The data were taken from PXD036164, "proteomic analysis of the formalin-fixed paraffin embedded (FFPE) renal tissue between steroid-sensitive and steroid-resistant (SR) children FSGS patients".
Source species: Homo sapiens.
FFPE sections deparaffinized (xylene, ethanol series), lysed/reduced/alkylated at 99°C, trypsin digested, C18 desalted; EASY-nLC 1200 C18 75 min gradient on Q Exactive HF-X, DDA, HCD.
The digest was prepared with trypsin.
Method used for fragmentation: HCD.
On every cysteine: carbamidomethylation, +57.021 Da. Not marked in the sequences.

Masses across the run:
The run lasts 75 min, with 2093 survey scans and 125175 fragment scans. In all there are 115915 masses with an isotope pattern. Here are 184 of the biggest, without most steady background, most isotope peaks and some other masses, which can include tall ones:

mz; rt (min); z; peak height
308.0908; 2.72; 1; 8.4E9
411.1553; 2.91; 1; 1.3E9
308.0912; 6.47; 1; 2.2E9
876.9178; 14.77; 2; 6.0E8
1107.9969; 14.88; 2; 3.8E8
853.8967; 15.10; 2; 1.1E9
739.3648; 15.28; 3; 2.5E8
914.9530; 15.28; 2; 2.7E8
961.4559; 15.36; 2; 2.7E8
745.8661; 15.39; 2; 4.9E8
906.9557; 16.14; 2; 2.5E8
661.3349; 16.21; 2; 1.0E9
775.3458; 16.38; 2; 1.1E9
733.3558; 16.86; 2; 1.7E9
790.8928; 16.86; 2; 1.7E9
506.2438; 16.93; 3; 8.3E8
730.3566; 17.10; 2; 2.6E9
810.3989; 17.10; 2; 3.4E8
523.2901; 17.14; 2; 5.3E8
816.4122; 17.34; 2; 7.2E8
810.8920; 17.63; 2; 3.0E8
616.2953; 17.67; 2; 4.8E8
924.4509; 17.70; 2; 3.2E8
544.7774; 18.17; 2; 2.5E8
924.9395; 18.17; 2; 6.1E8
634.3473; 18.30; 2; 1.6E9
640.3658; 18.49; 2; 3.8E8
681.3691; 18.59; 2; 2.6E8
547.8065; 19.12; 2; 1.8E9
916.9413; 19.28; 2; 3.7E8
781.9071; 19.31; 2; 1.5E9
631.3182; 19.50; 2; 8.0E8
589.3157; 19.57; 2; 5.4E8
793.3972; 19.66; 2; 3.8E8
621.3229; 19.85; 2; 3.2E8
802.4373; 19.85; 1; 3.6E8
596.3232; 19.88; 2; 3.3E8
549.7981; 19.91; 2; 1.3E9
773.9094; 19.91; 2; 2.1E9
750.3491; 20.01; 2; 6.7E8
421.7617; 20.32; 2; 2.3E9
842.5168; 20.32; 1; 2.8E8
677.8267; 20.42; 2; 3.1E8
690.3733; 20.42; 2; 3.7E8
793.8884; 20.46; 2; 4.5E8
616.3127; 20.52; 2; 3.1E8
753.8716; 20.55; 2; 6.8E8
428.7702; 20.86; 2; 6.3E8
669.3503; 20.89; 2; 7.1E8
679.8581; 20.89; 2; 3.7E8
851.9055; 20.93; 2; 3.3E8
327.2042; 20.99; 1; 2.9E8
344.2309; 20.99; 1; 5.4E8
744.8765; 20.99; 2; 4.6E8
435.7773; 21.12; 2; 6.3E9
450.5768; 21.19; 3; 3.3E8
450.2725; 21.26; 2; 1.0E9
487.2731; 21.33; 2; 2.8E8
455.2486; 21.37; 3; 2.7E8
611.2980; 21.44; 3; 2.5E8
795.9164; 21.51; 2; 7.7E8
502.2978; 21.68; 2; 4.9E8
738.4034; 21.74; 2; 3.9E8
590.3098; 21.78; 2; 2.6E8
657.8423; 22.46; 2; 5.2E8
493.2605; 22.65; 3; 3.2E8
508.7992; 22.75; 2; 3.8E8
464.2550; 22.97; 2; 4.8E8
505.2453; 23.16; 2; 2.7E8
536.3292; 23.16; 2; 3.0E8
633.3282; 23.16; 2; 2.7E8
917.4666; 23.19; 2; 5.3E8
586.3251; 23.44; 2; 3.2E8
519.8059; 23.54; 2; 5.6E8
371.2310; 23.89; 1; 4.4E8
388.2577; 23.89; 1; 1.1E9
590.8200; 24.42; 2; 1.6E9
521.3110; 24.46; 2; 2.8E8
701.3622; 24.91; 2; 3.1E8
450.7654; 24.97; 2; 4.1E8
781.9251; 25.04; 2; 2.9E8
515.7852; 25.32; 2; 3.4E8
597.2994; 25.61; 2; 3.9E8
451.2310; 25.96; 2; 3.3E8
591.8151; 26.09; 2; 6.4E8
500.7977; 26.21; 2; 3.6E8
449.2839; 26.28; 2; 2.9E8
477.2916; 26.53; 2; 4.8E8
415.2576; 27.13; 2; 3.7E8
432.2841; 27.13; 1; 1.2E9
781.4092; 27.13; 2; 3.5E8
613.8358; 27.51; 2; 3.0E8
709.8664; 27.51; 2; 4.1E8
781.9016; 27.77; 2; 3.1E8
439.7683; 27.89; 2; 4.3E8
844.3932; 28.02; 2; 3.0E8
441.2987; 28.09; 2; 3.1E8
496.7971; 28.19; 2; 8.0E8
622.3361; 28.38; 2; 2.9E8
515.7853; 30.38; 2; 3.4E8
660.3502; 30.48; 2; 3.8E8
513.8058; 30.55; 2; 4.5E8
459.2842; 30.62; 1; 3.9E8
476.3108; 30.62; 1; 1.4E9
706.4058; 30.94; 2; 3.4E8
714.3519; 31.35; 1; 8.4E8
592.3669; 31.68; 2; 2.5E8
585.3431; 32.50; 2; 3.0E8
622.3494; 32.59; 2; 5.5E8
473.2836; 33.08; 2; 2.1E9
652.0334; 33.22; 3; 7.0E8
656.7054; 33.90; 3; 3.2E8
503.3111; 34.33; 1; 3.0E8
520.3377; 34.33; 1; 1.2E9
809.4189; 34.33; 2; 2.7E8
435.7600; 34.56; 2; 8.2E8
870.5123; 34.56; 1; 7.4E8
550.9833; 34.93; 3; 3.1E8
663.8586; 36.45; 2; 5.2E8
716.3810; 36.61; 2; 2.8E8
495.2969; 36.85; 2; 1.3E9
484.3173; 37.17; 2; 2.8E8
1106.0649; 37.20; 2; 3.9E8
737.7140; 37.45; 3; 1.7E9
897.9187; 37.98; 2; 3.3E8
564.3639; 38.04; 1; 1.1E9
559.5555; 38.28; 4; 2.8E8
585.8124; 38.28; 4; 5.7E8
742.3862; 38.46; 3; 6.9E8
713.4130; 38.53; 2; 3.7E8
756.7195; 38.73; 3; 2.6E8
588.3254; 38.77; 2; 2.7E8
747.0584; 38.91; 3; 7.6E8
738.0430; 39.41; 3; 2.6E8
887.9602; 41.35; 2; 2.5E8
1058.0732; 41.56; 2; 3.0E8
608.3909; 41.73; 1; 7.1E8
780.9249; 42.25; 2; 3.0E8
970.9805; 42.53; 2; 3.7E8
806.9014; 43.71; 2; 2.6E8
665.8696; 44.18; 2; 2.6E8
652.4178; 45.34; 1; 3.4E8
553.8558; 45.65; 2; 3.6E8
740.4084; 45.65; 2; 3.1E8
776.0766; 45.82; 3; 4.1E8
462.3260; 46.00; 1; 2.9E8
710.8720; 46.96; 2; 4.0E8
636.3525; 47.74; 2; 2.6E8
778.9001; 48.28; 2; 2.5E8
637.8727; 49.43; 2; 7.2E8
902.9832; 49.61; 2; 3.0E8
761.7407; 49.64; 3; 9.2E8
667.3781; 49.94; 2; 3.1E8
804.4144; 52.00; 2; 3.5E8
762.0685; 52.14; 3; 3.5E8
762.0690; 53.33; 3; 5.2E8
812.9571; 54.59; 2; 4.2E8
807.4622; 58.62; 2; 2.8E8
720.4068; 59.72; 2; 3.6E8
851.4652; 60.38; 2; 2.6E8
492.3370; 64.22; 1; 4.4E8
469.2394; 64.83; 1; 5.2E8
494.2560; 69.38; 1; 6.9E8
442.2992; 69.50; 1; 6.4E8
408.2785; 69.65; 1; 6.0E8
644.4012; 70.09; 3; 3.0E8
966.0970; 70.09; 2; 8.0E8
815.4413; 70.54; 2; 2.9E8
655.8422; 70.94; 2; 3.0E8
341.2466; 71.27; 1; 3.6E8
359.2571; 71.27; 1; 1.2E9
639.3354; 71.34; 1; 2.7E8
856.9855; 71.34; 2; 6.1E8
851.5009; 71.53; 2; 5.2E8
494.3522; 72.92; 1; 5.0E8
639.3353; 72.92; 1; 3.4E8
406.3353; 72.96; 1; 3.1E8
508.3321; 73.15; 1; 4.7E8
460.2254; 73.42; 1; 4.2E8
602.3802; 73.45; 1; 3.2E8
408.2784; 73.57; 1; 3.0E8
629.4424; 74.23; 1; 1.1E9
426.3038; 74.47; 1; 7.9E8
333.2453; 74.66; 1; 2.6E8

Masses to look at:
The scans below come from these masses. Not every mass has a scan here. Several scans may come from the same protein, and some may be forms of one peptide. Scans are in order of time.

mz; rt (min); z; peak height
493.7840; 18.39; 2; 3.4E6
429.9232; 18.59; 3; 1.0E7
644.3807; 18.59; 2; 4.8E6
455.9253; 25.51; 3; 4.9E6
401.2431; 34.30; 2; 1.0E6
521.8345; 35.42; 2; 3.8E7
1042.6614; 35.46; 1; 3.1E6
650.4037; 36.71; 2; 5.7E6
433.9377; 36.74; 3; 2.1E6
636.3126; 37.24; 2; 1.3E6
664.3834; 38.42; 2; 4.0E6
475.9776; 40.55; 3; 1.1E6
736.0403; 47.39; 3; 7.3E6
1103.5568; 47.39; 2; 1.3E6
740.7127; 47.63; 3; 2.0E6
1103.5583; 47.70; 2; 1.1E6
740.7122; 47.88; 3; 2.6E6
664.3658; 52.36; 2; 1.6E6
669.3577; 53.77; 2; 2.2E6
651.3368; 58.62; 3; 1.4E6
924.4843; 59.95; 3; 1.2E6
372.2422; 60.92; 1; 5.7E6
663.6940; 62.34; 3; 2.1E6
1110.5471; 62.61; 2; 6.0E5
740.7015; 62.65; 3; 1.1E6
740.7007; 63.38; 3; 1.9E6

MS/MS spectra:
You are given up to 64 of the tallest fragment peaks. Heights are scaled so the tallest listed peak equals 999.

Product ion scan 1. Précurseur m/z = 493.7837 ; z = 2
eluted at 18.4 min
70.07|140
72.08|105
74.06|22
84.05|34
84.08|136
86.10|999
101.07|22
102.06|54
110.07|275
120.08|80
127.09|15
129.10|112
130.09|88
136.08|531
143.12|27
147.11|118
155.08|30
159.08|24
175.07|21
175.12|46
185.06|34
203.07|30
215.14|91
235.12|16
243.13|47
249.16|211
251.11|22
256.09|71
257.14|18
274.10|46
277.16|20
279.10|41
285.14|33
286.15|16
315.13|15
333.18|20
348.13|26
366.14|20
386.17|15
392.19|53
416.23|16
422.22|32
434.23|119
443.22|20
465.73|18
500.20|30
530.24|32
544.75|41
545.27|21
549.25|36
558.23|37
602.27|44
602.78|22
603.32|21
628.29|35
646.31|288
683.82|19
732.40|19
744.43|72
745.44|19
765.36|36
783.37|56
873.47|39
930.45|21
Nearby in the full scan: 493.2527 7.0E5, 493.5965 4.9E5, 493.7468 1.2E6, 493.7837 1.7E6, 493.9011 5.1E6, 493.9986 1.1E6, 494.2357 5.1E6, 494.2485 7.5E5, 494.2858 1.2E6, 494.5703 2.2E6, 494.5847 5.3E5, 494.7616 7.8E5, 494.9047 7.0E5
Best match: IEANEALVK
Probability: 99%
Other contenders: -
Peak annotations: [(72.08, "imm(V)"), (84.05, "imm(E-H2O)"), (84.08, "imm(K-NH3)"), (86.10, "imm(L/I)"), (102.06, "imm(E)"), (129.10, "y1-H2O"), (130.09, "y1-NH3"), (147.11, "y1"), (215.14, "a2"), (243.13, "b2"), (315.13, "int EAN"), (386.17, "int ANEA"), (628.29, "b6"), (744.43, "y7"), (873.47, "y8")]

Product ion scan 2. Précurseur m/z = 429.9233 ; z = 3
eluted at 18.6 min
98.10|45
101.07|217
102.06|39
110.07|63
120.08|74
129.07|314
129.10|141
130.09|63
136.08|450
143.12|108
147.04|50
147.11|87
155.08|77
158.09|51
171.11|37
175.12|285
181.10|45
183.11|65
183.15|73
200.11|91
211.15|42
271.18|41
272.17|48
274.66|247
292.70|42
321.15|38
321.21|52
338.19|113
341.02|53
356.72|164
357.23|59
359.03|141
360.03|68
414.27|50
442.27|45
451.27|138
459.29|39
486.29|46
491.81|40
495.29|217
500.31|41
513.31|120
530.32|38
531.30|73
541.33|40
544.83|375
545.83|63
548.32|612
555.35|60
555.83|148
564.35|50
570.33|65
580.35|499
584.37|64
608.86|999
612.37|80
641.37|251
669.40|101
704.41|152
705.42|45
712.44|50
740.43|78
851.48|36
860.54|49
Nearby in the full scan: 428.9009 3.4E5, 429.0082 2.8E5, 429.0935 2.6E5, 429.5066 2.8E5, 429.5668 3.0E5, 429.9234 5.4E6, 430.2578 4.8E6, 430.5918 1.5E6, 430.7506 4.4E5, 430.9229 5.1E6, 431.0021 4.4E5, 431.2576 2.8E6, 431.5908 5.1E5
Best match: AGAVEK[Dimethyl]GVPLYR
Probability: 90%
Other contenders: -
Peak annotations: [(101.07, "a2"), (102.06, "imm(E)"), (129.07, "b2"), (136.08, "imm(Y)"), (143.12, "int AV-CO"), (158.09, "y1-NH3"), (171.11, "int AV"), (175.12, "y1"), (183.15, "int PL-CO"), (200.11, "b3"), (211.15, "int PL"), (274.66, "y4++"), (338.19, "y2"), (451.27, "y3"), (486.29, "y8-H2O++"), (495.29, "y8++"), (531.30, "y4-NH3"), (544.83, "y9++"), (548.32, "y4"), (580.35, "y10++"), (608.86, "y11++"), (641.37, "b7"), (704.41, "y6"), (712.44, "a8"), (740.43, "b8"), (860.54, "y7")]

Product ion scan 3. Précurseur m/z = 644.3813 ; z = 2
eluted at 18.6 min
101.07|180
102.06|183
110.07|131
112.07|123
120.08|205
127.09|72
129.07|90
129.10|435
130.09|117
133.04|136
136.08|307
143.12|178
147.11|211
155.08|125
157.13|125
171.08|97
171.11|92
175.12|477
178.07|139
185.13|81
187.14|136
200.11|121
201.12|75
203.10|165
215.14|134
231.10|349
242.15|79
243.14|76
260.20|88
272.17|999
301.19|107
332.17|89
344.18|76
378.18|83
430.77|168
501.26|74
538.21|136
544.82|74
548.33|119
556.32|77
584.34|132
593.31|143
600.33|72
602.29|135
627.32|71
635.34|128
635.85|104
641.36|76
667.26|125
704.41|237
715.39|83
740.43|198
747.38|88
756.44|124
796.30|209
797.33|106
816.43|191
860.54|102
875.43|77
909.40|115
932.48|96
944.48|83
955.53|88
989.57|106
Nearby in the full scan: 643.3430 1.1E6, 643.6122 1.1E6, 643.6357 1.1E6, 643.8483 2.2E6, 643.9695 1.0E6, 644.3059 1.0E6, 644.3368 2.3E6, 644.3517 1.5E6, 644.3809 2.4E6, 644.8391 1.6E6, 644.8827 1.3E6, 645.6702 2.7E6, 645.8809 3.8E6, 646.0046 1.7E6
The same neutral mass as scan 2, at another charge and at about the same time. The peaks in common include that scan's b3, b7, b8, y1, y4, y6, y7 and y9++.
Best match: AGAVEK[Dimethyl]GVPLYR
Probability: 90%
Other contenders: -
Peak annotations: [(101.07, "a2"), (102.06, "imm(E)"), (129.07, "b2"), (136.08, "imm(Y)"), (175.12, "y1"), (200.11, "b3"), (430.77, "y7++"), (544.82, "y9++"), (548.33, "y4"), (584.34, "b6"), (635.85, "p-NH3++"), (641.36, "b7"), (704.41, "y6"), (740.43, "b8"), (860.54, "y7"), (989.57, "y8")]

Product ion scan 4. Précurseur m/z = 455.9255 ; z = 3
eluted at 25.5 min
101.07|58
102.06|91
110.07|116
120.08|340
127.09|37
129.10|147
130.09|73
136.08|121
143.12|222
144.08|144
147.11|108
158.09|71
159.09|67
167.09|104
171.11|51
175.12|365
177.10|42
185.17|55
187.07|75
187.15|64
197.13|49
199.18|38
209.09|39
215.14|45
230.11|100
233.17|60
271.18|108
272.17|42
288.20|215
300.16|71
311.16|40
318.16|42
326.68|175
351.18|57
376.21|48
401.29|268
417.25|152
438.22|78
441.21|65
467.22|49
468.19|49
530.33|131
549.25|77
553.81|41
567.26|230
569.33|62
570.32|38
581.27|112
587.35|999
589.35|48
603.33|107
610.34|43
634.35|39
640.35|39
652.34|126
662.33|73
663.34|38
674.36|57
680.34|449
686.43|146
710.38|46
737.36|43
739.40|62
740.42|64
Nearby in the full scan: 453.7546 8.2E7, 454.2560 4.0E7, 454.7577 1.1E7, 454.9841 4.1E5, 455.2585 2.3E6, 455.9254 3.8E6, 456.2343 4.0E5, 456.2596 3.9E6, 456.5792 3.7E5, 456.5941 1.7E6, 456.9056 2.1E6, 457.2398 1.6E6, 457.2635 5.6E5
Best match: not identified

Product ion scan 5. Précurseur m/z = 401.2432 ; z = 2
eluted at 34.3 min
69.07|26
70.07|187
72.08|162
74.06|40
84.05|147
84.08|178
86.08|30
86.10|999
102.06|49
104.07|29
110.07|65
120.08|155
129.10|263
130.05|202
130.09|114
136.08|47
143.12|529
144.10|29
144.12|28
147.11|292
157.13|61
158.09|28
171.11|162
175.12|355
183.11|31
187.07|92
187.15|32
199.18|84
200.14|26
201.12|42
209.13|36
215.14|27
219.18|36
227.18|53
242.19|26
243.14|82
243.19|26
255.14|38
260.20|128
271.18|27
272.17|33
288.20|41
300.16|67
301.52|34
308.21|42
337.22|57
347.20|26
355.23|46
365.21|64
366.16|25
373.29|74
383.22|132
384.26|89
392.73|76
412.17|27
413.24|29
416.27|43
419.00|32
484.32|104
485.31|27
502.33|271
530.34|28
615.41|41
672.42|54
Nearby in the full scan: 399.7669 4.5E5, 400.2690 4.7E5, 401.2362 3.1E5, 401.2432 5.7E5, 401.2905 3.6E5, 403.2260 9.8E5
Best match: EGLELLK
Probability: 90%
Other contenders: -
Peak annotations: [(84.05, "imm(E-H2O)"), (84.08, "imm(K-NH3)"), (86.10, "imm(L/I)"), (102.06, "a1"), (129.10, "y1-H2O"), (130.09, "y1-NH3"), (147.11, "y1"), (187.07, "b2"), (242.19, "y2-H2O"), (260.20, "y2"), (300.16, "b3"), (308.21, "y5++"), (392.73, "p-NH3++"), (413.24, "int GLEL"), (484.32, "y4-H2O"), (502.33, "y4"), (615.41, "y5"), (672.42, "y6")]

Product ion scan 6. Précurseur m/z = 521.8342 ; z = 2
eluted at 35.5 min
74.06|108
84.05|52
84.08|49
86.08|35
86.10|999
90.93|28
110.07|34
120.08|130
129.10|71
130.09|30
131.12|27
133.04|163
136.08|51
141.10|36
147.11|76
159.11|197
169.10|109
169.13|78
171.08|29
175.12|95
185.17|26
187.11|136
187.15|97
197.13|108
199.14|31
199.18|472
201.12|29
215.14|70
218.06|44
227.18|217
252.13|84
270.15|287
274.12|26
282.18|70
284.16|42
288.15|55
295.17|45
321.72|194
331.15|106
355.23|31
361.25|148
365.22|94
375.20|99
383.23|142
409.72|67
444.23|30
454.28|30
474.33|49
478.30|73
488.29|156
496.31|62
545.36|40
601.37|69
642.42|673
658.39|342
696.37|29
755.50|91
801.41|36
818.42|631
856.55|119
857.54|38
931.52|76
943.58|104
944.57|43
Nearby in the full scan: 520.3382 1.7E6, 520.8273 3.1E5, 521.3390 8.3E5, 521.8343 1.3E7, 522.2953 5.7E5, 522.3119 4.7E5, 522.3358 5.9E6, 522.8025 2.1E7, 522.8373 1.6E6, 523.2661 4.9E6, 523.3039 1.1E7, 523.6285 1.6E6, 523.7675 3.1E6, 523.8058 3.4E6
Best match: VSTLPAITLK
Probability: 99%
Other contenders: -
Peak annotations: [(74.06, "imm(T)"), (84.08, "imm(K-NH3)"), (86.10, "imm(L/I)"), (129.10, "y1-H2O"), (130.09, "y1-NH3"), (147.11, "y1"), (159.11, "a2"), (169.10, "b2-H2O"), (187.11, "b2"), (187.15, "int TL-CO"), (197.13, "int TL-H2O"), (215.14, "int TL"), (270.15, "b3-H2O"), (282.18, "int LPA"), (288.15, "b3"), (321.72, "y6++"), (361.25, "y3"), (383.23, "b4-H2O"), (474.33, "y4"), (545.36, "y5"), (642.42, "y6"), (755.50, "y7"), (856.55, "y8"), (943.58, "y9")]
Probable co-eluting peptide: LLCGLLAER/2 at m/z 522.80, with y1 175.12, b2 227.18, y3 375.20, b4 444.23, y5 601.37, y6 658.39, y7 818.42

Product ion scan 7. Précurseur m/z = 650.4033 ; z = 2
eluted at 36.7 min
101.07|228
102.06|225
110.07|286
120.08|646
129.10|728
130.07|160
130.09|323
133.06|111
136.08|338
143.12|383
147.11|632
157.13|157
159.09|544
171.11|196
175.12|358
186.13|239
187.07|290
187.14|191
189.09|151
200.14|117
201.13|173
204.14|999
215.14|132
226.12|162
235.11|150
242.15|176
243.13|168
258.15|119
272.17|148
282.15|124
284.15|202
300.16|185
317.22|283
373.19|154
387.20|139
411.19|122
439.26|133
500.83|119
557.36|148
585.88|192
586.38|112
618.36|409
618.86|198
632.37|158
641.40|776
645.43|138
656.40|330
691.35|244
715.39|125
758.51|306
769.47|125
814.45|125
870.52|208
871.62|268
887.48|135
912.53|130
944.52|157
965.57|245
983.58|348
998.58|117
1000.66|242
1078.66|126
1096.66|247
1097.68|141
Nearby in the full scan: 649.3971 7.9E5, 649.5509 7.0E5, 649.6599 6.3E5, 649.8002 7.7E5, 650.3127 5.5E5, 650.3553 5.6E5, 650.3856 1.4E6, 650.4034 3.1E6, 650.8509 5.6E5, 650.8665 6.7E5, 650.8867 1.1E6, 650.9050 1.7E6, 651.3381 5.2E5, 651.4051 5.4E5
Against scan 5, this peptide measures about 498.32 Da heavier. Recurring here: scan 5's b2, b3 and y1. Shifted by that mass, divided by the ion's charge: scan 5's y2 to 758.51 (y7 here), y4 to 1000.66 (y9 here), y5++ to 557.36 (y10++ here).
Best match: EGLELLK[Dimethyl]TAIGK
Probability: 85%
Other contenders: -
Peak annotations: [(102.06, "a1"), (129.10, "y1-H2O"), (130.09, "y1-NH3"), (147.11, "y1"), (186.13, "y2-H2O"), (187.07, "b2"), (204.14, "y2"), (242.15, "int AIG"), (282.15, "b3-H2O"), (300.16, "b3"), (317.22, "y3"), (411.19, "b4-H2O"), (500.83, "y9++"), (557.36, "y10++"), (585.88, "y11++"), (641.40, "p-H2O++"), (645.43, "y6"), (758.51, "y7"), (871.62, "y8"), (912.53, "b8"), (965.57, "b9-H2O"), (983.58, "b9"), (1000.66, "y9"), (1078.66, "b10-H2O"), (1096.66, "b10")]

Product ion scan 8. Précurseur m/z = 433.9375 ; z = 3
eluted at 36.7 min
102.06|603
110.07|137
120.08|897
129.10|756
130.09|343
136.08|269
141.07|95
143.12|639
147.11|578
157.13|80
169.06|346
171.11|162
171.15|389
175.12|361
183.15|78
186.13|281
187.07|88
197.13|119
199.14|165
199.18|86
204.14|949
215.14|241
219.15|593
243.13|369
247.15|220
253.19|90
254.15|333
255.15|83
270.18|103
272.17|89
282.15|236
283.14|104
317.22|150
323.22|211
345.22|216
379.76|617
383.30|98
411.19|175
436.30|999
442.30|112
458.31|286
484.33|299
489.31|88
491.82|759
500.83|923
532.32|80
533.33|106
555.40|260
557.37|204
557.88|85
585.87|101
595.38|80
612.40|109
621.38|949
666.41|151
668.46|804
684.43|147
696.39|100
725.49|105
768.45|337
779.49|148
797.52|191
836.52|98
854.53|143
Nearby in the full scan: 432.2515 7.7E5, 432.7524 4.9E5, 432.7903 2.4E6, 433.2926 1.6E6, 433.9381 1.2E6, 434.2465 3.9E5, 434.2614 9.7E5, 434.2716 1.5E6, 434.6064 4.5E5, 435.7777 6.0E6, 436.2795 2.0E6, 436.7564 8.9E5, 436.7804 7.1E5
The same neutral mass as scan 7, at another charge and at about the same time. The peaks in common include that scan's b2, y1, y2, y3, y9++ and y10++.
Best match: EGLELLK[Dimethyl]TAIGK
Probability: 90%
Other contenders: -
Peak annotations: [(102.06, "a1"), (129.10, "y1-H2O"), (130.09, "y1-NH3"), (147.11, "y1"), (169.06, "b2-H2O"), (186.13, "y2-H2O"), (187.07, "b2"), (204.14, "y2"), (282.15, "b3-H2O"), (317.22, "y3"), (323.22, "y6++"), (379.76, "y7++"), (411.19, "b4-H2O"), (436.30, "y8++"), (442.30, "int LK[Dimethyl]TA"), (489.31, "y5"), (491.82, "y9-H2O++"), (500.83, "y9++"), (557.37, "y10++")]

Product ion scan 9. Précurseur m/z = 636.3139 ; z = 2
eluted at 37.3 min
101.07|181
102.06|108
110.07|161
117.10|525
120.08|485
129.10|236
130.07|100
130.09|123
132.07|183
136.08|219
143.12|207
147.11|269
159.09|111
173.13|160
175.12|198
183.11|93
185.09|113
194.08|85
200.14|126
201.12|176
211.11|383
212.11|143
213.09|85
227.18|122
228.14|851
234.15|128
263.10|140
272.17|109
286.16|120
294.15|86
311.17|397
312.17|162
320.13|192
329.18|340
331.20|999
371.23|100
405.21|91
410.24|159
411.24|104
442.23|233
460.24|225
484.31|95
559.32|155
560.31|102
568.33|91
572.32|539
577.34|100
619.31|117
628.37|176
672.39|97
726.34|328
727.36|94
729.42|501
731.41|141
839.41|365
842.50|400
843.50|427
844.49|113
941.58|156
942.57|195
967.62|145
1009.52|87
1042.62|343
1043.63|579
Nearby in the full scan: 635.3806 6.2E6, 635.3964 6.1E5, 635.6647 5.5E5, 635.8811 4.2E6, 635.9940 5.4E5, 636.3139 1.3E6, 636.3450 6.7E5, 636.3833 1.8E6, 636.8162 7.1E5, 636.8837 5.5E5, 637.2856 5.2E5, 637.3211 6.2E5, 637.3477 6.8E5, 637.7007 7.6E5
Best match: FDGILGM[Dioxidation]AYPR
Probability: 40%
Other contenders: -
Peak annotations: [(120.08, "imm(F)"), (136.08, "imm(Y)"), (175.12, "y1"), (263.10, "b2"), (272.17, "y2"), (320.13, "b3"), (839.41, "y7"), (1009.52, "y9")]

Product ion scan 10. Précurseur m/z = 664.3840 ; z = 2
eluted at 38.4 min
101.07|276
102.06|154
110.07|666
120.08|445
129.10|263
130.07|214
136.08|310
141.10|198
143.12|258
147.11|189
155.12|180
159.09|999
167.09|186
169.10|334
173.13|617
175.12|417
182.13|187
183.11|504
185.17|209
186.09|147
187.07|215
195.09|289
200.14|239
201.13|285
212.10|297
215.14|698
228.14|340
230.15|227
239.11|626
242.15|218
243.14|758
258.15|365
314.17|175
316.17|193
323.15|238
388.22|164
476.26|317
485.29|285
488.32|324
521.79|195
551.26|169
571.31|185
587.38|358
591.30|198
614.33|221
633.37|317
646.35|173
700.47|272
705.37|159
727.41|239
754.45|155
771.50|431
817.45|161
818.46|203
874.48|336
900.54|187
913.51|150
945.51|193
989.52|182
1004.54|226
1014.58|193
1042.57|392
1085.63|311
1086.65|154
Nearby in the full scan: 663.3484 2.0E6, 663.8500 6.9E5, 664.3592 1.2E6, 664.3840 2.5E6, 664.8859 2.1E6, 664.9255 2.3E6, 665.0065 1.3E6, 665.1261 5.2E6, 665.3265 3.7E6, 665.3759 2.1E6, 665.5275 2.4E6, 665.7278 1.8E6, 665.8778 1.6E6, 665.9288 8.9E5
Compared with scan 1, the neutral mass is about 341.20 Da heavier. Shared peaks include that scan's b2. Moved by the same mass: scan 1's y1 to 488.32 (y4 here), y7 to 1085.63 (y10 here).
Best match: IEANEALVK[Dimethyl]ALE
Probability: 85%
Other contenders: -
Peak annotations: [(102.06, "imm(E)"), (215.14, "a2"), (243.14, "b2"), (314.17, "b3"), (488.32, "y4"), (587.38, "y5"), (700.47, "y6"), (771.50, "y7"), (900.54, "y8"), (1014.58, "y9"), (1085.63, "y10")]

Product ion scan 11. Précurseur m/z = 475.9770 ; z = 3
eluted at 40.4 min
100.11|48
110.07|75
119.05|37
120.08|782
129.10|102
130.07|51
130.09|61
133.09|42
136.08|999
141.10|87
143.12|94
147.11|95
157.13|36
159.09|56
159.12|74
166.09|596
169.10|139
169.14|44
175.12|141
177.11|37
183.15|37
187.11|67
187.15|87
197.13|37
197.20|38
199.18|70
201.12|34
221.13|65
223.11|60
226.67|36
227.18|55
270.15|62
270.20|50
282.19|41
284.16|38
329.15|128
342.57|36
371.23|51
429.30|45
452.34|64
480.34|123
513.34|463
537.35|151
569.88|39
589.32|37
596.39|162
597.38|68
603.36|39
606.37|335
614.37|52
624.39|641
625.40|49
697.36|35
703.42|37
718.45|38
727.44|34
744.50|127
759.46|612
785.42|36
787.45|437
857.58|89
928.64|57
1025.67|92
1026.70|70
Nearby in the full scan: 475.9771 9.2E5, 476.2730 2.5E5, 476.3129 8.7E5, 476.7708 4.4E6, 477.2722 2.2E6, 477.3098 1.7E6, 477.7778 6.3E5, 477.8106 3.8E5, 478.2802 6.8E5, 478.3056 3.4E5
Best match: VSTLPAITLK[Dimethyl]LGGK
Probability: 35%
Other contenders: -
Peak annotations: [(129.10, "y1-H2O"), (130.09, "y1-NH3"), (147.11, "y1"), (169.10, "b2-H2O"), (187.11, "b2"), (270.15, "b3-H2O"), (429.30, "y8++"), (513.34, "y10++"), (569.88, "y11++"), (744.50, "y7"), (857.58, "y8"), (1025.67, "y10")]

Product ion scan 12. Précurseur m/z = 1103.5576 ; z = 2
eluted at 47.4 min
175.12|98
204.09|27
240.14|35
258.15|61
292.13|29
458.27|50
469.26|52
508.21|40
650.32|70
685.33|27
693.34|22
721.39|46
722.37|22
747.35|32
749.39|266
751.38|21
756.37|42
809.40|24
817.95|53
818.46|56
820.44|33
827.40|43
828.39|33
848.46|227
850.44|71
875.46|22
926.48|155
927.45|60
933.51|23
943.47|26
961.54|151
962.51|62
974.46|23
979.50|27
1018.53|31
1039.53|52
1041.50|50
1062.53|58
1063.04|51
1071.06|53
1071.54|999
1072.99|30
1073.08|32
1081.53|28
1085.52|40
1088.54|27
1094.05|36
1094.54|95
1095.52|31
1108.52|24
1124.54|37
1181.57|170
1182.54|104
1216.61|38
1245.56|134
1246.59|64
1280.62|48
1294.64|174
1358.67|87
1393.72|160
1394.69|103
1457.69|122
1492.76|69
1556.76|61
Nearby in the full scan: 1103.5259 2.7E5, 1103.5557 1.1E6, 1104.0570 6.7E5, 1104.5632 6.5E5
Best match: AGYTDK[Methyl]VVIGM[Oxidation]DVAASEFFR
Probability: 85%
Other contenders: -
Peak annotations: [(175.12, "y1"), (292.13, "b3"), (469.26, "y3"), (508.21, "b5"), (650.32, "b6"), (685.33, "y5"), (721.39, "a7"), (749.39, "b7"), (756.37, "y6"), (809.40, "y7-H2O"), (827.40, "y7"), (848.46, "b8"), (926.48, "y8"), (961.54, "b9"), (1039.53, "y18++"), (1041.50, "y9"), (1094.54, "p-H2O++"), (1124.54, "y10-CH4SO"), (1181.57, "y11-CH4SO"), (1245.56, "y11"), (1280.62, "b12"), (1294.64, "y12-CH4SO"), (1358.67, "y12"), (1393.72, "y13-CH4SO"), (1457.69, "y13"), (1556.76, "y14")]

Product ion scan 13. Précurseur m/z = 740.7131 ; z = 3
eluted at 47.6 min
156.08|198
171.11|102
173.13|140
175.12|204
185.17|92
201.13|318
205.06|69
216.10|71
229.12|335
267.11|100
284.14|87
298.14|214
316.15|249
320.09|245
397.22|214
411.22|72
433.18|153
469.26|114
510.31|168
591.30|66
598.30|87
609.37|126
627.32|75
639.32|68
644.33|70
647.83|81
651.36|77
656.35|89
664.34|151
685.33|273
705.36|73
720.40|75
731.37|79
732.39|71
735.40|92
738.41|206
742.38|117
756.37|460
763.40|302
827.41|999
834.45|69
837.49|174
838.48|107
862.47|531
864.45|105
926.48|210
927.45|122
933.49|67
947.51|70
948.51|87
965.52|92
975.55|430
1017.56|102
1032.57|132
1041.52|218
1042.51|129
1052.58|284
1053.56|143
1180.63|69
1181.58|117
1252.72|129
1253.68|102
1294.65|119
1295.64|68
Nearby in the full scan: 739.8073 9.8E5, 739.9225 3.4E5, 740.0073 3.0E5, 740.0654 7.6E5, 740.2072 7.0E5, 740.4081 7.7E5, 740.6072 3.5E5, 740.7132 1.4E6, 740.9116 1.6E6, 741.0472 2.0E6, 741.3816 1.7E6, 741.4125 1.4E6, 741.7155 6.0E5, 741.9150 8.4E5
Against scan 12, the neutral mass is about 14.02 Da heavier. Recurring here: that scan's y1, y3, y5, y6, y7 and y8. Moved by the same mass: scan 12's b6 to 664.34, b7 to 763.40, b8 to 862.47, b9 to 975.55, b12 to 1294.65.
Best match: AGYTDK[Dimethyl]VVIGM[Oxidation]DVAASEFFR
Probability: 80%
Other contenders: -
Peak annotations: [(175.12, "y1"), (320.09, "int GM[Oxidation]D"), (433.18, "int IGM[Oxidation]D"), (469.26, "y3"), (598.30, "y4"), (639.32, "b12-NH3++"), (647.83, "b12++"), (664.34, "b6"), (685.33, "y5"), (756.37, "y6"), (763.40, "b7"), (827.41, "y7"), (862.47, "b8"), (926.48, "y8"), (975.55, "b9"), (1032.57, "b10"), (1041.52, "y9"), (1294.65, "b12")]

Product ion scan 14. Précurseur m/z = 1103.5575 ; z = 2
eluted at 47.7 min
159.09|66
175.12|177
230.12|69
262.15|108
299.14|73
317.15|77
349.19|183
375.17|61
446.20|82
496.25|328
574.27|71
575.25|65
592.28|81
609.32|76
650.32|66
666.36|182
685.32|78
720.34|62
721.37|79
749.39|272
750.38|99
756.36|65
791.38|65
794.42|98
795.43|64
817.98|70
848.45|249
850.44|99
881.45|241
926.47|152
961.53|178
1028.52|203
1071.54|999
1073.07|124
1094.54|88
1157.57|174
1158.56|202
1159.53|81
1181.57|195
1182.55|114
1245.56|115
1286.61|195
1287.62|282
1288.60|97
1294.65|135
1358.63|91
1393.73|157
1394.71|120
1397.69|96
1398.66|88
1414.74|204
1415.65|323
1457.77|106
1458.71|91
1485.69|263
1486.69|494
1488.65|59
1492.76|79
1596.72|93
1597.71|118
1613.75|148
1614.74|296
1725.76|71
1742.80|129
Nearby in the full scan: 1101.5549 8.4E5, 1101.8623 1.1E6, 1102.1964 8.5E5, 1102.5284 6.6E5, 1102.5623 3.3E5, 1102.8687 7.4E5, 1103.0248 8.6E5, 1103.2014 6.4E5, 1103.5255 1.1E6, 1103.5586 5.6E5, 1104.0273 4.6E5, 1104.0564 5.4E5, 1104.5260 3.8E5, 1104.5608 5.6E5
Best match: not identified

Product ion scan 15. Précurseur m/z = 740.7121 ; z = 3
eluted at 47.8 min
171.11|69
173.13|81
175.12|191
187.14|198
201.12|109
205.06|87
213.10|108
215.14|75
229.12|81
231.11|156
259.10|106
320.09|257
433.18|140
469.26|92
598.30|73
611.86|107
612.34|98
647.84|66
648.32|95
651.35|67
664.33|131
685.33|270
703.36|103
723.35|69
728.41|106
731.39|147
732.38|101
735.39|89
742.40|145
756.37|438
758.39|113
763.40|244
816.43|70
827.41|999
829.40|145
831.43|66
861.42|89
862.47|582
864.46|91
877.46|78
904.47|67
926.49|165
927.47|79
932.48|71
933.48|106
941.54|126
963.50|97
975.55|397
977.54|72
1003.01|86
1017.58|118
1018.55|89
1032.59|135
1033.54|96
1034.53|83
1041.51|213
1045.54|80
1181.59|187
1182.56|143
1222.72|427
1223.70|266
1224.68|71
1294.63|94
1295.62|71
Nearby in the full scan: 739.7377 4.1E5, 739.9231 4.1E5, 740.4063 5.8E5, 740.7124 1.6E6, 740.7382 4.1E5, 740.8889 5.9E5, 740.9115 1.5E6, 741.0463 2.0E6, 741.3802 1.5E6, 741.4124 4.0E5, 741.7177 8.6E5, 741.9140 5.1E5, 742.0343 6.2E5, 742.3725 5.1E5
Against scan 12, the neutral mass is about 14.01 Da heavier. The peaks in common include that scan's y1, y3, y5, y6, y7, y8 and y9. Moved by the same mass: that scan's b6 to 664.33, b7 to 763.40, b8 to 862.47, b9 to 975.55, b12 to 1294.63.
Best match: AGYTDK[Dimethyl]VVIGM[Oxidation]DVAASEFFR
Probability: 80%
Other contenders: -
Peak annotations: [(171.11, "int IG"), (175.12, "y1"), (205.06, "int GM[Oxidation]"), (320.09, "int GM[Oxidation]D"), (469.26, "y3"), (598.30, "y4"), (664.33, "b6"), (685.33, "y5"), (756.37, "y6"), (763.40, "b7"), (827.41, "y7"), (862.47, "b8"), (926.49, "y8"), (975.55, "b9"), (1032.59, "b10"), (1041.51, "y9"), (1294.63, "b12")]

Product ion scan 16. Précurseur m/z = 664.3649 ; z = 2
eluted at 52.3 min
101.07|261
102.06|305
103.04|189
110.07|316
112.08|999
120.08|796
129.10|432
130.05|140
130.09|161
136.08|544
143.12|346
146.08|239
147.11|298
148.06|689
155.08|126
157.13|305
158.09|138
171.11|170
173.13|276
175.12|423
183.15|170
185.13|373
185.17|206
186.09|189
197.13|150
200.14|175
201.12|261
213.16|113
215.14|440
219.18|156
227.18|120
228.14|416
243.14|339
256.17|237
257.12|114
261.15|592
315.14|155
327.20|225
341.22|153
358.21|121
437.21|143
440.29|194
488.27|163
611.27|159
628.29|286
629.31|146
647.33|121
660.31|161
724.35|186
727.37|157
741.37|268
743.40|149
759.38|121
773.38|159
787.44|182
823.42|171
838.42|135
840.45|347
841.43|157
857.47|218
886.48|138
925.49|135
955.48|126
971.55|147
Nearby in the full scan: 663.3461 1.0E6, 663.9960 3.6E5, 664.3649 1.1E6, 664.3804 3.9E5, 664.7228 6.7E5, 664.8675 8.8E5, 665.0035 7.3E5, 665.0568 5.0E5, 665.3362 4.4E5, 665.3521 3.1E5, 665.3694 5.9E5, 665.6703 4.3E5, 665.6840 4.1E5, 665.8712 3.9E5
Against scan 1, the neutral mass is about 341.16 Da heavier. The peaks in common include scan 1's b2 and b6. Moved by the same mass: scan 1's y1 to 488.27 (y4 here).
Best match: IEANEALVK[Formyl]ALE
Probability: 90%
Other contenders: -
Peak annotations: [(102.06, "imm(E)"), (130.05, "y1-H2O"), (148.06, "y1"), (215.14, "a2"), (243.14, "b2"), (261.15, "y2"), (327.20, "int VK[Formyl]A"), (341.22, "int K[Formyl]AL"), (440.29, "int ALVK[Formyl]"), (488.27, "y4"), (611.27, "b6-NH3"), (628.29, "b6"), (724.35, "b7-NH3"), (741.37, "b7"), (823.42, "b8-NH3"), (840.45, "b8")]

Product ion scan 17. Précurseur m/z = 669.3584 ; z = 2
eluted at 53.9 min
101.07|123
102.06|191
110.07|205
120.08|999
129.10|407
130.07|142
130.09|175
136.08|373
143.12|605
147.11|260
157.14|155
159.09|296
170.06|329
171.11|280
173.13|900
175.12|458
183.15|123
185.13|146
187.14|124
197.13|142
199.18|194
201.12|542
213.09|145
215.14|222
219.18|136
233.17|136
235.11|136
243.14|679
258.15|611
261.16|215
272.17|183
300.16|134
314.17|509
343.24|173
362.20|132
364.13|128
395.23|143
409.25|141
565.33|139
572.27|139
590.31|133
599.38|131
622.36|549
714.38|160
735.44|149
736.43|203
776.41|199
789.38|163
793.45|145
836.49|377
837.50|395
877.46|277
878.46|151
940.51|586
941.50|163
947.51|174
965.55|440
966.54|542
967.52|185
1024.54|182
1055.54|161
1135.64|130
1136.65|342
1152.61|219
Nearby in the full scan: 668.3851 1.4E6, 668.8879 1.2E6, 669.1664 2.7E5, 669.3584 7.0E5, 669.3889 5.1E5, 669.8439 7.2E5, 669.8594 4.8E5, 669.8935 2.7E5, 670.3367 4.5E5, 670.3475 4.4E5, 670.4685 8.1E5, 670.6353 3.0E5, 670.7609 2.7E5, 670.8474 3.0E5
Best match: [Formyl]-TLAFTSVDLTNK
Probability: 80%
Other contenders: -
Peak annotations: [(102.06, "a1"), (120.08, "imm(F)"), (129.10, "y1-H2O"), (130.09, "y1-NH3"), (147.11, "y1"), (215.14, "a2"), (243.14, "b2"), (261.16, "y2"), (314.17, "b3"), (362.20, "y3"), (590.31, "y5"), (776.41, "y7"), (877.46, "y8"), (1024.54, "y9")]

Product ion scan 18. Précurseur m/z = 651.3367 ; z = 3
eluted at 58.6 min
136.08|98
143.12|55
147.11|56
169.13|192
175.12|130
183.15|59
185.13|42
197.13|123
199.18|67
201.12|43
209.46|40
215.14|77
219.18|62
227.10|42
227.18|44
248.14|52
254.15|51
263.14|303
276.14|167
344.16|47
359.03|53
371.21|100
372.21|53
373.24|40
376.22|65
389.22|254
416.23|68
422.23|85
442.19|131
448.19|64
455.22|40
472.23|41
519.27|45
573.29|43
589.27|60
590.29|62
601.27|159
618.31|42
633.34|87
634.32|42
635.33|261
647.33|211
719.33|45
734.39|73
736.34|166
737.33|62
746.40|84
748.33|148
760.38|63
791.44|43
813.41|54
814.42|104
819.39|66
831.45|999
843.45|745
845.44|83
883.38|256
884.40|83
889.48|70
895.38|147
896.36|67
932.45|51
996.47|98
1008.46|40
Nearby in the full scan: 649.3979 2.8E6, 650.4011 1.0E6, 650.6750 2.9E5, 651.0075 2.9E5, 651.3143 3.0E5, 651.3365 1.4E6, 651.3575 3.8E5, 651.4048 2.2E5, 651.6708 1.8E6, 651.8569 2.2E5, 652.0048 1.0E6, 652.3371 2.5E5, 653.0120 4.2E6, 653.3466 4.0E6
Best match: [Formyl]-LAMQEFM[Oxidation]ILPVGAANFR
Probability: 75%
Other contenders: -
Peak annotations: [(175.12, "y1"), (185.13, "a2"), (254.15, "int PVG"), (344.16, "b3"), (416.23, "y8++"), (472.23, "b4"), (601.27, "b5"), (618.31, "y6-NH3"), (635.33, "y6"), (734.39, "y7"), (748.33, "b6"), (814.42, "y8-NH3"), (831.45, "y8"), (895.38, "b7"), (1008.46, "b8")]

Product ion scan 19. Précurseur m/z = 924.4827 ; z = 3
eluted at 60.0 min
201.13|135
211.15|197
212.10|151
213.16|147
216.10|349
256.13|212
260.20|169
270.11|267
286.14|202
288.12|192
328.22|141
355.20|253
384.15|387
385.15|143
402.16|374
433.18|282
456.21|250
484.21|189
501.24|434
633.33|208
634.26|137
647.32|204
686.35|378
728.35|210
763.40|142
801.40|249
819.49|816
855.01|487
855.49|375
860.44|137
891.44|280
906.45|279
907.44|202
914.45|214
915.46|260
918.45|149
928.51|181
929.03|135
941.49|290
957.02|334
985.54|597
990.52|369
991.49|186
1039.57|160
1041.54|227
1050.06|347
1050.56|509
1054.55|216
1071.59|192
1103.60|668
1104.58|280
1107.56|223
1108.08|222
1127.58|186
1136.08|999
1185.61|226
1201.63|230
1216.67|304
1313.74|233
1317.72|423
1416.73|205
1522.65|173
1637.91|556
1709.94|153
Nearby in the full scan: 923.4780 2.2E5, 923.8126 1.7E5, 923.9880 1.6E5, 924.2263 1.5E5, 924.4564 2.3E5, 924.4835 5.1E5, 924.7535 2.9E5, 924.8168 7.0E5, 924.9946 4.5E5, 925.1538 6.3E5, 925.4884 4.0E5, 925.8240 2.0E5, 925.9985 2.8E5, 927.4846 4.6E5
Best match: DATNVGDEGGFAPNILENK[Dimethyl]EGLELLK
Probability: 30%
Other contenders: -
Peak annotations: [(260.20, "y2"), (270.11, "b3-H2O"), (288.12, "b3"), (384.15, "b4-H2O"), (402.16, "b4"), (484.21, "b5-NH3"), (501.24, "b5"), (819.49, "y14++"), (855.01, "y15++"), (957.02, "y17++"), (985.54, "y18++"), (1041.54, "y19-NH3++"), (1050.06, "y19++"), (1050.56, "y19++ isotope"), (1127.58, "y21-NH3++"), (1136.08, "y21++"), (1185.61, "y22++")]

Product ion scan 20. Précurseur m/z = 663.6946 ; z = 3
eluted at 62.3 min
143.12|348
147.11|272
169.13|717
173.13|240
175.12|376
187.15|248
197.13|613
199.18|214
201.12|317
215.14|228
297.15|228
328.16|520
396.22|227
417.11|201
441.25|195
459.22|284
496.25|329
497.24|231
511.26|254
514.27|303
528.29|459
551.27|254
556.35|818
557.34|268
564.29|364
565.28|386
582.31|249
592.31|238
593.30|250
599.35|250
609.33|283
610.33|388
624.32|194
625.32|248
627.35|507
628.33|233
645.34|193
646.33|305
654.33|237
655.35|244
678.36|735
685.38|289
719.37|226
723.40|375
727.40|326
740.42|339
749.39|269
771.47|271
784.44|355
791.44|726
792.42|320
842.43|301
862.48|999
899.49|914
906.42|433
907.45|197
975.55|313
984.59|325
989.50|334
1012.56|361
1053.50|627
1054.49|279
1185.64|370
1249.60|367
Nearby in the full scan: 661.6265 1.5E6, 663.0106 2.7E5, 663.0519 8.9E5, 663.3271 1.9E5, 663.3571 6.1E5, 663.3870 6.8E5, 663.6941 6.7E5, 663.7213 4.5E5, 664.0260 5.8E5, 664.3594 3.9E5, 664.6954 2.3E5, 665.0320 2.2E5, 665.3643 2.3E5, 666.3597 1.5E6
Best match: no confident match

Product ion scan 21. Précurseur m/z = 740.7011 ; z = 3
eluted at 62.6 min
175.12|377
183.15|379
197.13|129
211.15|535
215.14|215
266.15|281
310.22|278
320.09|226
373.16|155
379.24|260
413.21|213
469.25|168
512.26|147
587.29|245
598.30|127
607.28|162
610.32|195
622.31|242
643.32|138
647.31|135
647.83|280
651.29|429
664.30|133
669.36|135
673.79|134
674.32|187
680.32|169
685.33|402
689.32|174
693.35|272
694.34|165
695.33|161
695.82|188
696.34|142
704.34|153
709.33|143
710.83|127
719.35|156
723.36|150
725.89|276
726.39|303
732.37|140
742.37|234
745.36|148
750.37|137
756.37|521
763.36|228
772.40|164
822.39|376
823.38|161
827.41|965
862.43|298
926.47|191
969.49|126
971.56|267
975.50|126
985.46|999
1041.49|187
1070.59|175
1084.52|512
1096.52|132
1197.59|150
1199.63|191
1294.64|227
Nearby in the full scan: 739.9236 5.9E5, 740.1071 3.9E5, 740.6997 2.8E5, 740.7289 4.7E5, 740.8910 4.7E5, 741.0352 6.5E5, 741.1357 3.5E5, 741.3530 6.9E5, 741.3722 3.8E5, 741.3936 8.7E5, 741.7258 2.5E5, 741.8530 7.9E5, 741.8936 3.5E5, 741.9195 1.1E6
Relative to scan 12, this peptide measures about 13.98 Da heavier. The peaks in common include that scan's y1, y3, y5, y6, y7, y8 and y9. Moved by the same mass: that scan's b6 to 664.30, b7 to 763.36, b8 to 862.43, b9 to 975.50.
Best match: AGYTDK[Formyl]VVIGM[Oxidation]DVAASEFFR
Probability: 55%
Other contenders: [Formyl]-AGYTDKVVIGM[Oxidation]DVAASEFFR (confidence 25%)
Same sequence; the site is what is uncertain.
Peak annotations, assuming the first: [(175.12, "y1"), (320.09, "int GM[Oxidation]D"), (469.25, "y3"), (598.30, "y4"), (664.30, "b6"), (685.33, "y5"), (745.36, "b7-H2O"), (756.37, "y6"), (763.36, "b7"), (827.41, "y7"), (862.43, "b8"), (926.47, "y8"), (975.50, "b9"), (1041.49, "y9"), (1294.64, "y12-CH4SO")]

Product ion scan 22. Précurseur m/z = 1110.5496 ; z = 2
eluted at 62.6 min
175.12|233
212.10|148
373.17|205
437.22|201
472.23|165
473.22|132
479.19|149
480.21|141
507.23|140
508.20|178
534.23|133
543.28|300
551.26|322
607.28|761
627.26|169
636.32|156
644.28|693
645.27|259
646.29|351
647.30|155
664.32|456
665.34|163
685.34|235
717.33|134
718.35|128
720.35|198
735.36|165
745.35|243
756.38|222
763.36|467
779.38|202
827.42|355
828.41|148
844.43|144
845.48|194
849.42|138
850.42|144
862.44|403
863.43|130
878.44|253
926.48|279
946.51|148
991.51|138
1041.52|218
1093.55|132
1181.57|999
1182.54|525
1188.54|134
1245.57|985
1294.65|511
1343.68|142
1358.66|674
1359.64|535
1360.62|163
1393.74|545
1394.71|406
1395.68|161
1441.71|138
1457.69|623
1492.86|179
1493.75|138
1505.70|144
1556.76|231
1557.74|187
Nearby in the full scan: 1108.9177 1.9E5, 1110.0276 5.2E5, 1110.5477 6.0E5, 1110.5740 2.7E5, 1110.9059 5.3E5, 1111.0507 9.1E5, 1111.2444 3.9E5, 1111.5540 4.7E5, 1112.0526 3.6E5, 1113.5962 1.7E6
Compared with scan 12, this peptide measures about 13.98 Da heavier. The peaks in common include that scan's y5, y6, y7, y8, y11, y12, y13 and y14. Moved by the same mass: scan 12's b7 to 763.36, b8 to 862.44.
Best match: AGYTDK[Formyl]VVIGM[Oxidation]DVAASEFFR
Probability: 85%
Other contenders: -
Peak annotations: [(175.12, "y1"), (373.17, "int TDK[Formyl]"), (480.21, "a5"), (508.20, "b5"), (646.29, "b6-H2O"), (685.34, "y5"), (720.35, "y13-H2O++"), (745.35, "b7-H2O"), (756.38, "y6"), (763.36, "b7"), (827.42, "y7"), (844.43, "b8-H2O"), (862.44, "b8"), (926.48, "y8"), (1041.52, "y9"), (1181.57, "y11-CH4SO"), (1188.54, "y10"), (1245.57, "y11"), (1294.65, "y12-CH4SO"), (1358.66, "y12"), (1457.69, "y13"), (1556.76, "y14")]

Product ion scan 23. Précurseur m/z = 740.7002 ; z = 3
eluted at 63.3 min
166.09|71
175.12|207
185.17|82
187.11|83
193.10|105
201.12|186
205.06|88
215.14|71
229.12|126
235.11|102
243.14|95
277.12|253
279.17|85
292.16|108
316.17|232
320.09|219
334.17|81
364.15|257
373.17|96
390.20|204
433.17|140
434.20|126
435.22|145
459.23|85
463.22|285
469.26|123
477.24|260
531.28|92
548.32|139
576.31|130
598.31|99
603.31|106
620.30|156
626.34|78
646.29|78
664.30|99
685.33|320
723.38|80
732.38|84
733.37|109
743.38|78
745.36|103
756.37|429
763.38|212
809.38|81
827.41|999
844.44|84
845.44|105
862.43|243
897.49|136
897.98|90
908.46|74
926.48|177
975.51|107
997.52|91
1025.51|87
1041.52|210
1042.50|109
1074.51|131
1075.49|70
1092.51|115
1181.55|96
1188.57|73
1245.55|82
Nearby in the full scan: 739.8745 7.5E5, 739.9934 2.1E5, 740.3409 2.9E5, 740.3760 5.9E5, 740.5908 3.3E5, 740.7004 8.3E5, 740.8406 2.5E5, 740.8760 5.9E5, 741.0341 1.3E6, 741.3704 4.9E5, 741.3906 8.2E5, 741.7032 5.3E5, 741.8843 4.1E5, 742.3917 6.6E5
Same neutral mass as scan 22, in a different charge state. Shared peaks include scan 22's b8, y1, y5, y6, y7, y8, y9 and y11.
Best match: AGYTDK[Formyl]VVIGM[Oxidation]DVAASEFFR
Probability: 70%
Other contenders: [Formyl]-AGYTDKVVIGM[Oxidation]DVAASEFFR (confidence 15%)
Same sequence; the site is what is uncertain.
Peak annotations, assuming the first: [(175.12, "y1"), (320.09, "int GM[Oxidation]D"), (364.15, "int SEF"), (373.17, "b7-H2O++"), (469.26, "y3"), (598.31, "y4"), (646.29, "b6-H2O"), (664.30, "b6"), (685.33, "y5"), (745.36, "b7-H2O"), (756.37, "y6"), (763.38, "b7"), (809.38, "y7-H2O"), (827.41, "y7"), (844.44, "b8-H2O"), (862.43, "b8"), (908.46, "y8-H2O"), (926.48, "y8"), (975.51, "b9"), (1041.52, "y9"), (1245.55, "y11")]

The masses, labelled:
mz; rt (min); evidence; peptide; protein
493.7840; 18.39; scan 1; IEANEALVK; ATP5F1D
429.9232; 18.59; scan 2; AGAVEK[Dimethyl]GVPLYR; ENO1
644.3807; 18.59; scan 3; AGAVEK[Dimethyl]GVPLYR; ENO1
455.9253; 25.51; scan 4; not assigned; -
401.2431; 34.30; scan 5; EGLELLK; ENO1 (or a close relative)
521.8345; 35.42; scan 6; VSTLPAITLK; CTSD
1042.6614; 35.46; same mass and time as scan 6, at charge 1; VSTLPAITLK; CTSD
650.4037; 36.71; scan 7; EGLELLK[Dimethyl]TAIGK; ENO1
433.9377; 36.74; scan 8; EGLELLK[Dimethyl]TAIGK; ENO1
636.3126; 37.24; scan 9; FDGILGM[Dioxidation]AYPR (only a guess); CTSD, if the peptide is right
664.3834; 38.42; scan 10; IEANEALVK[Dimethyl]ALE; ATP5F1D
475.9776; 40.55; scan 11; VSTLPAITLK[Dimethyl]LGGK (only a guess); CTSD, if the peptide is right
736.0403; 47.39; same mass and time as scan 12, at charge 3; AGYTDK[Methyl]VVIGM[Oxidation]DVAASEFFR; ENO1
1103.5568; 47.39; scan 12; AGYTDK[Methyl]VVIGM[Oxidation]DVAASEFFR; ENO1
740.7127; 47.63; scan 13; AGYTDK[Dimethyl]VVIGM[Oxidation]DVAASEFFR (uncertain); ENO1, if the peptide is right
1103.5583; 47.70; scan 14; not assigned; -
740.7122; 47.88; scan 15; AGYTDK[Dimethyl]VVIGM[Oxidation]DVAASEFFR (uncertain); ENO1, if the peptide is right
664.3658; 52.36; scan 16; IEANEALVK[Formyl]ALE; ATP5F1D
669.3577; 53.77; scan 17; [Formyl]-TLAFTSVDLTNK (uncertain); ACOT13, if the peptide is right
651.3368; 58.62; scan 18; [Formyl]-LAMQEFM[Oxidation]ILPVGAANFR (uncertain); ENO1, if the peptide is right
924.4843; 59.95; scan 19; DATNVGDEGGFAPNILENK[Dimethyl]EGLELLK (only a guess); ENO1, if the peptide is right
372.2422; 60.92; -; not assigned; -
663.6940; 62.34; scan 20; not assigned; -
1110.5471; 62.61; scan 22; AGYTDK[Formyl]VVIGM[Oxidation]DVAASEFFR; ENO1
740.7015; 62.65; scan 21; AGYTDK[Formyl]VVIGM[Oxidation]DVAASEFFR (site uncertain); ENO1
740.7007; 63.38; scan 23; AGYTDK[Formyl]VVIGM[Oxidation]DVAASEFFR (site uncertain); ENO1

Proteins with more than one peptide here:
- Scans 1, 10 and 16: 2 peptides of ATP synthase F(1) complex subunit delta, mitochondrial (ATP5F1D, P30049). These scans cover residues 157-168 of its 168 residues.
- Scans 2, 3, 5, 7, 8, 12, 21, 22 and 23: 4 peptides of Alpha-enolase (ENO1, P06733). These scans cover residues 121-132 and 222-253 of its 434 residues. 1 of the peptides could also come from a close relative. Scans 13, 15, 18 and 19 may belong here too.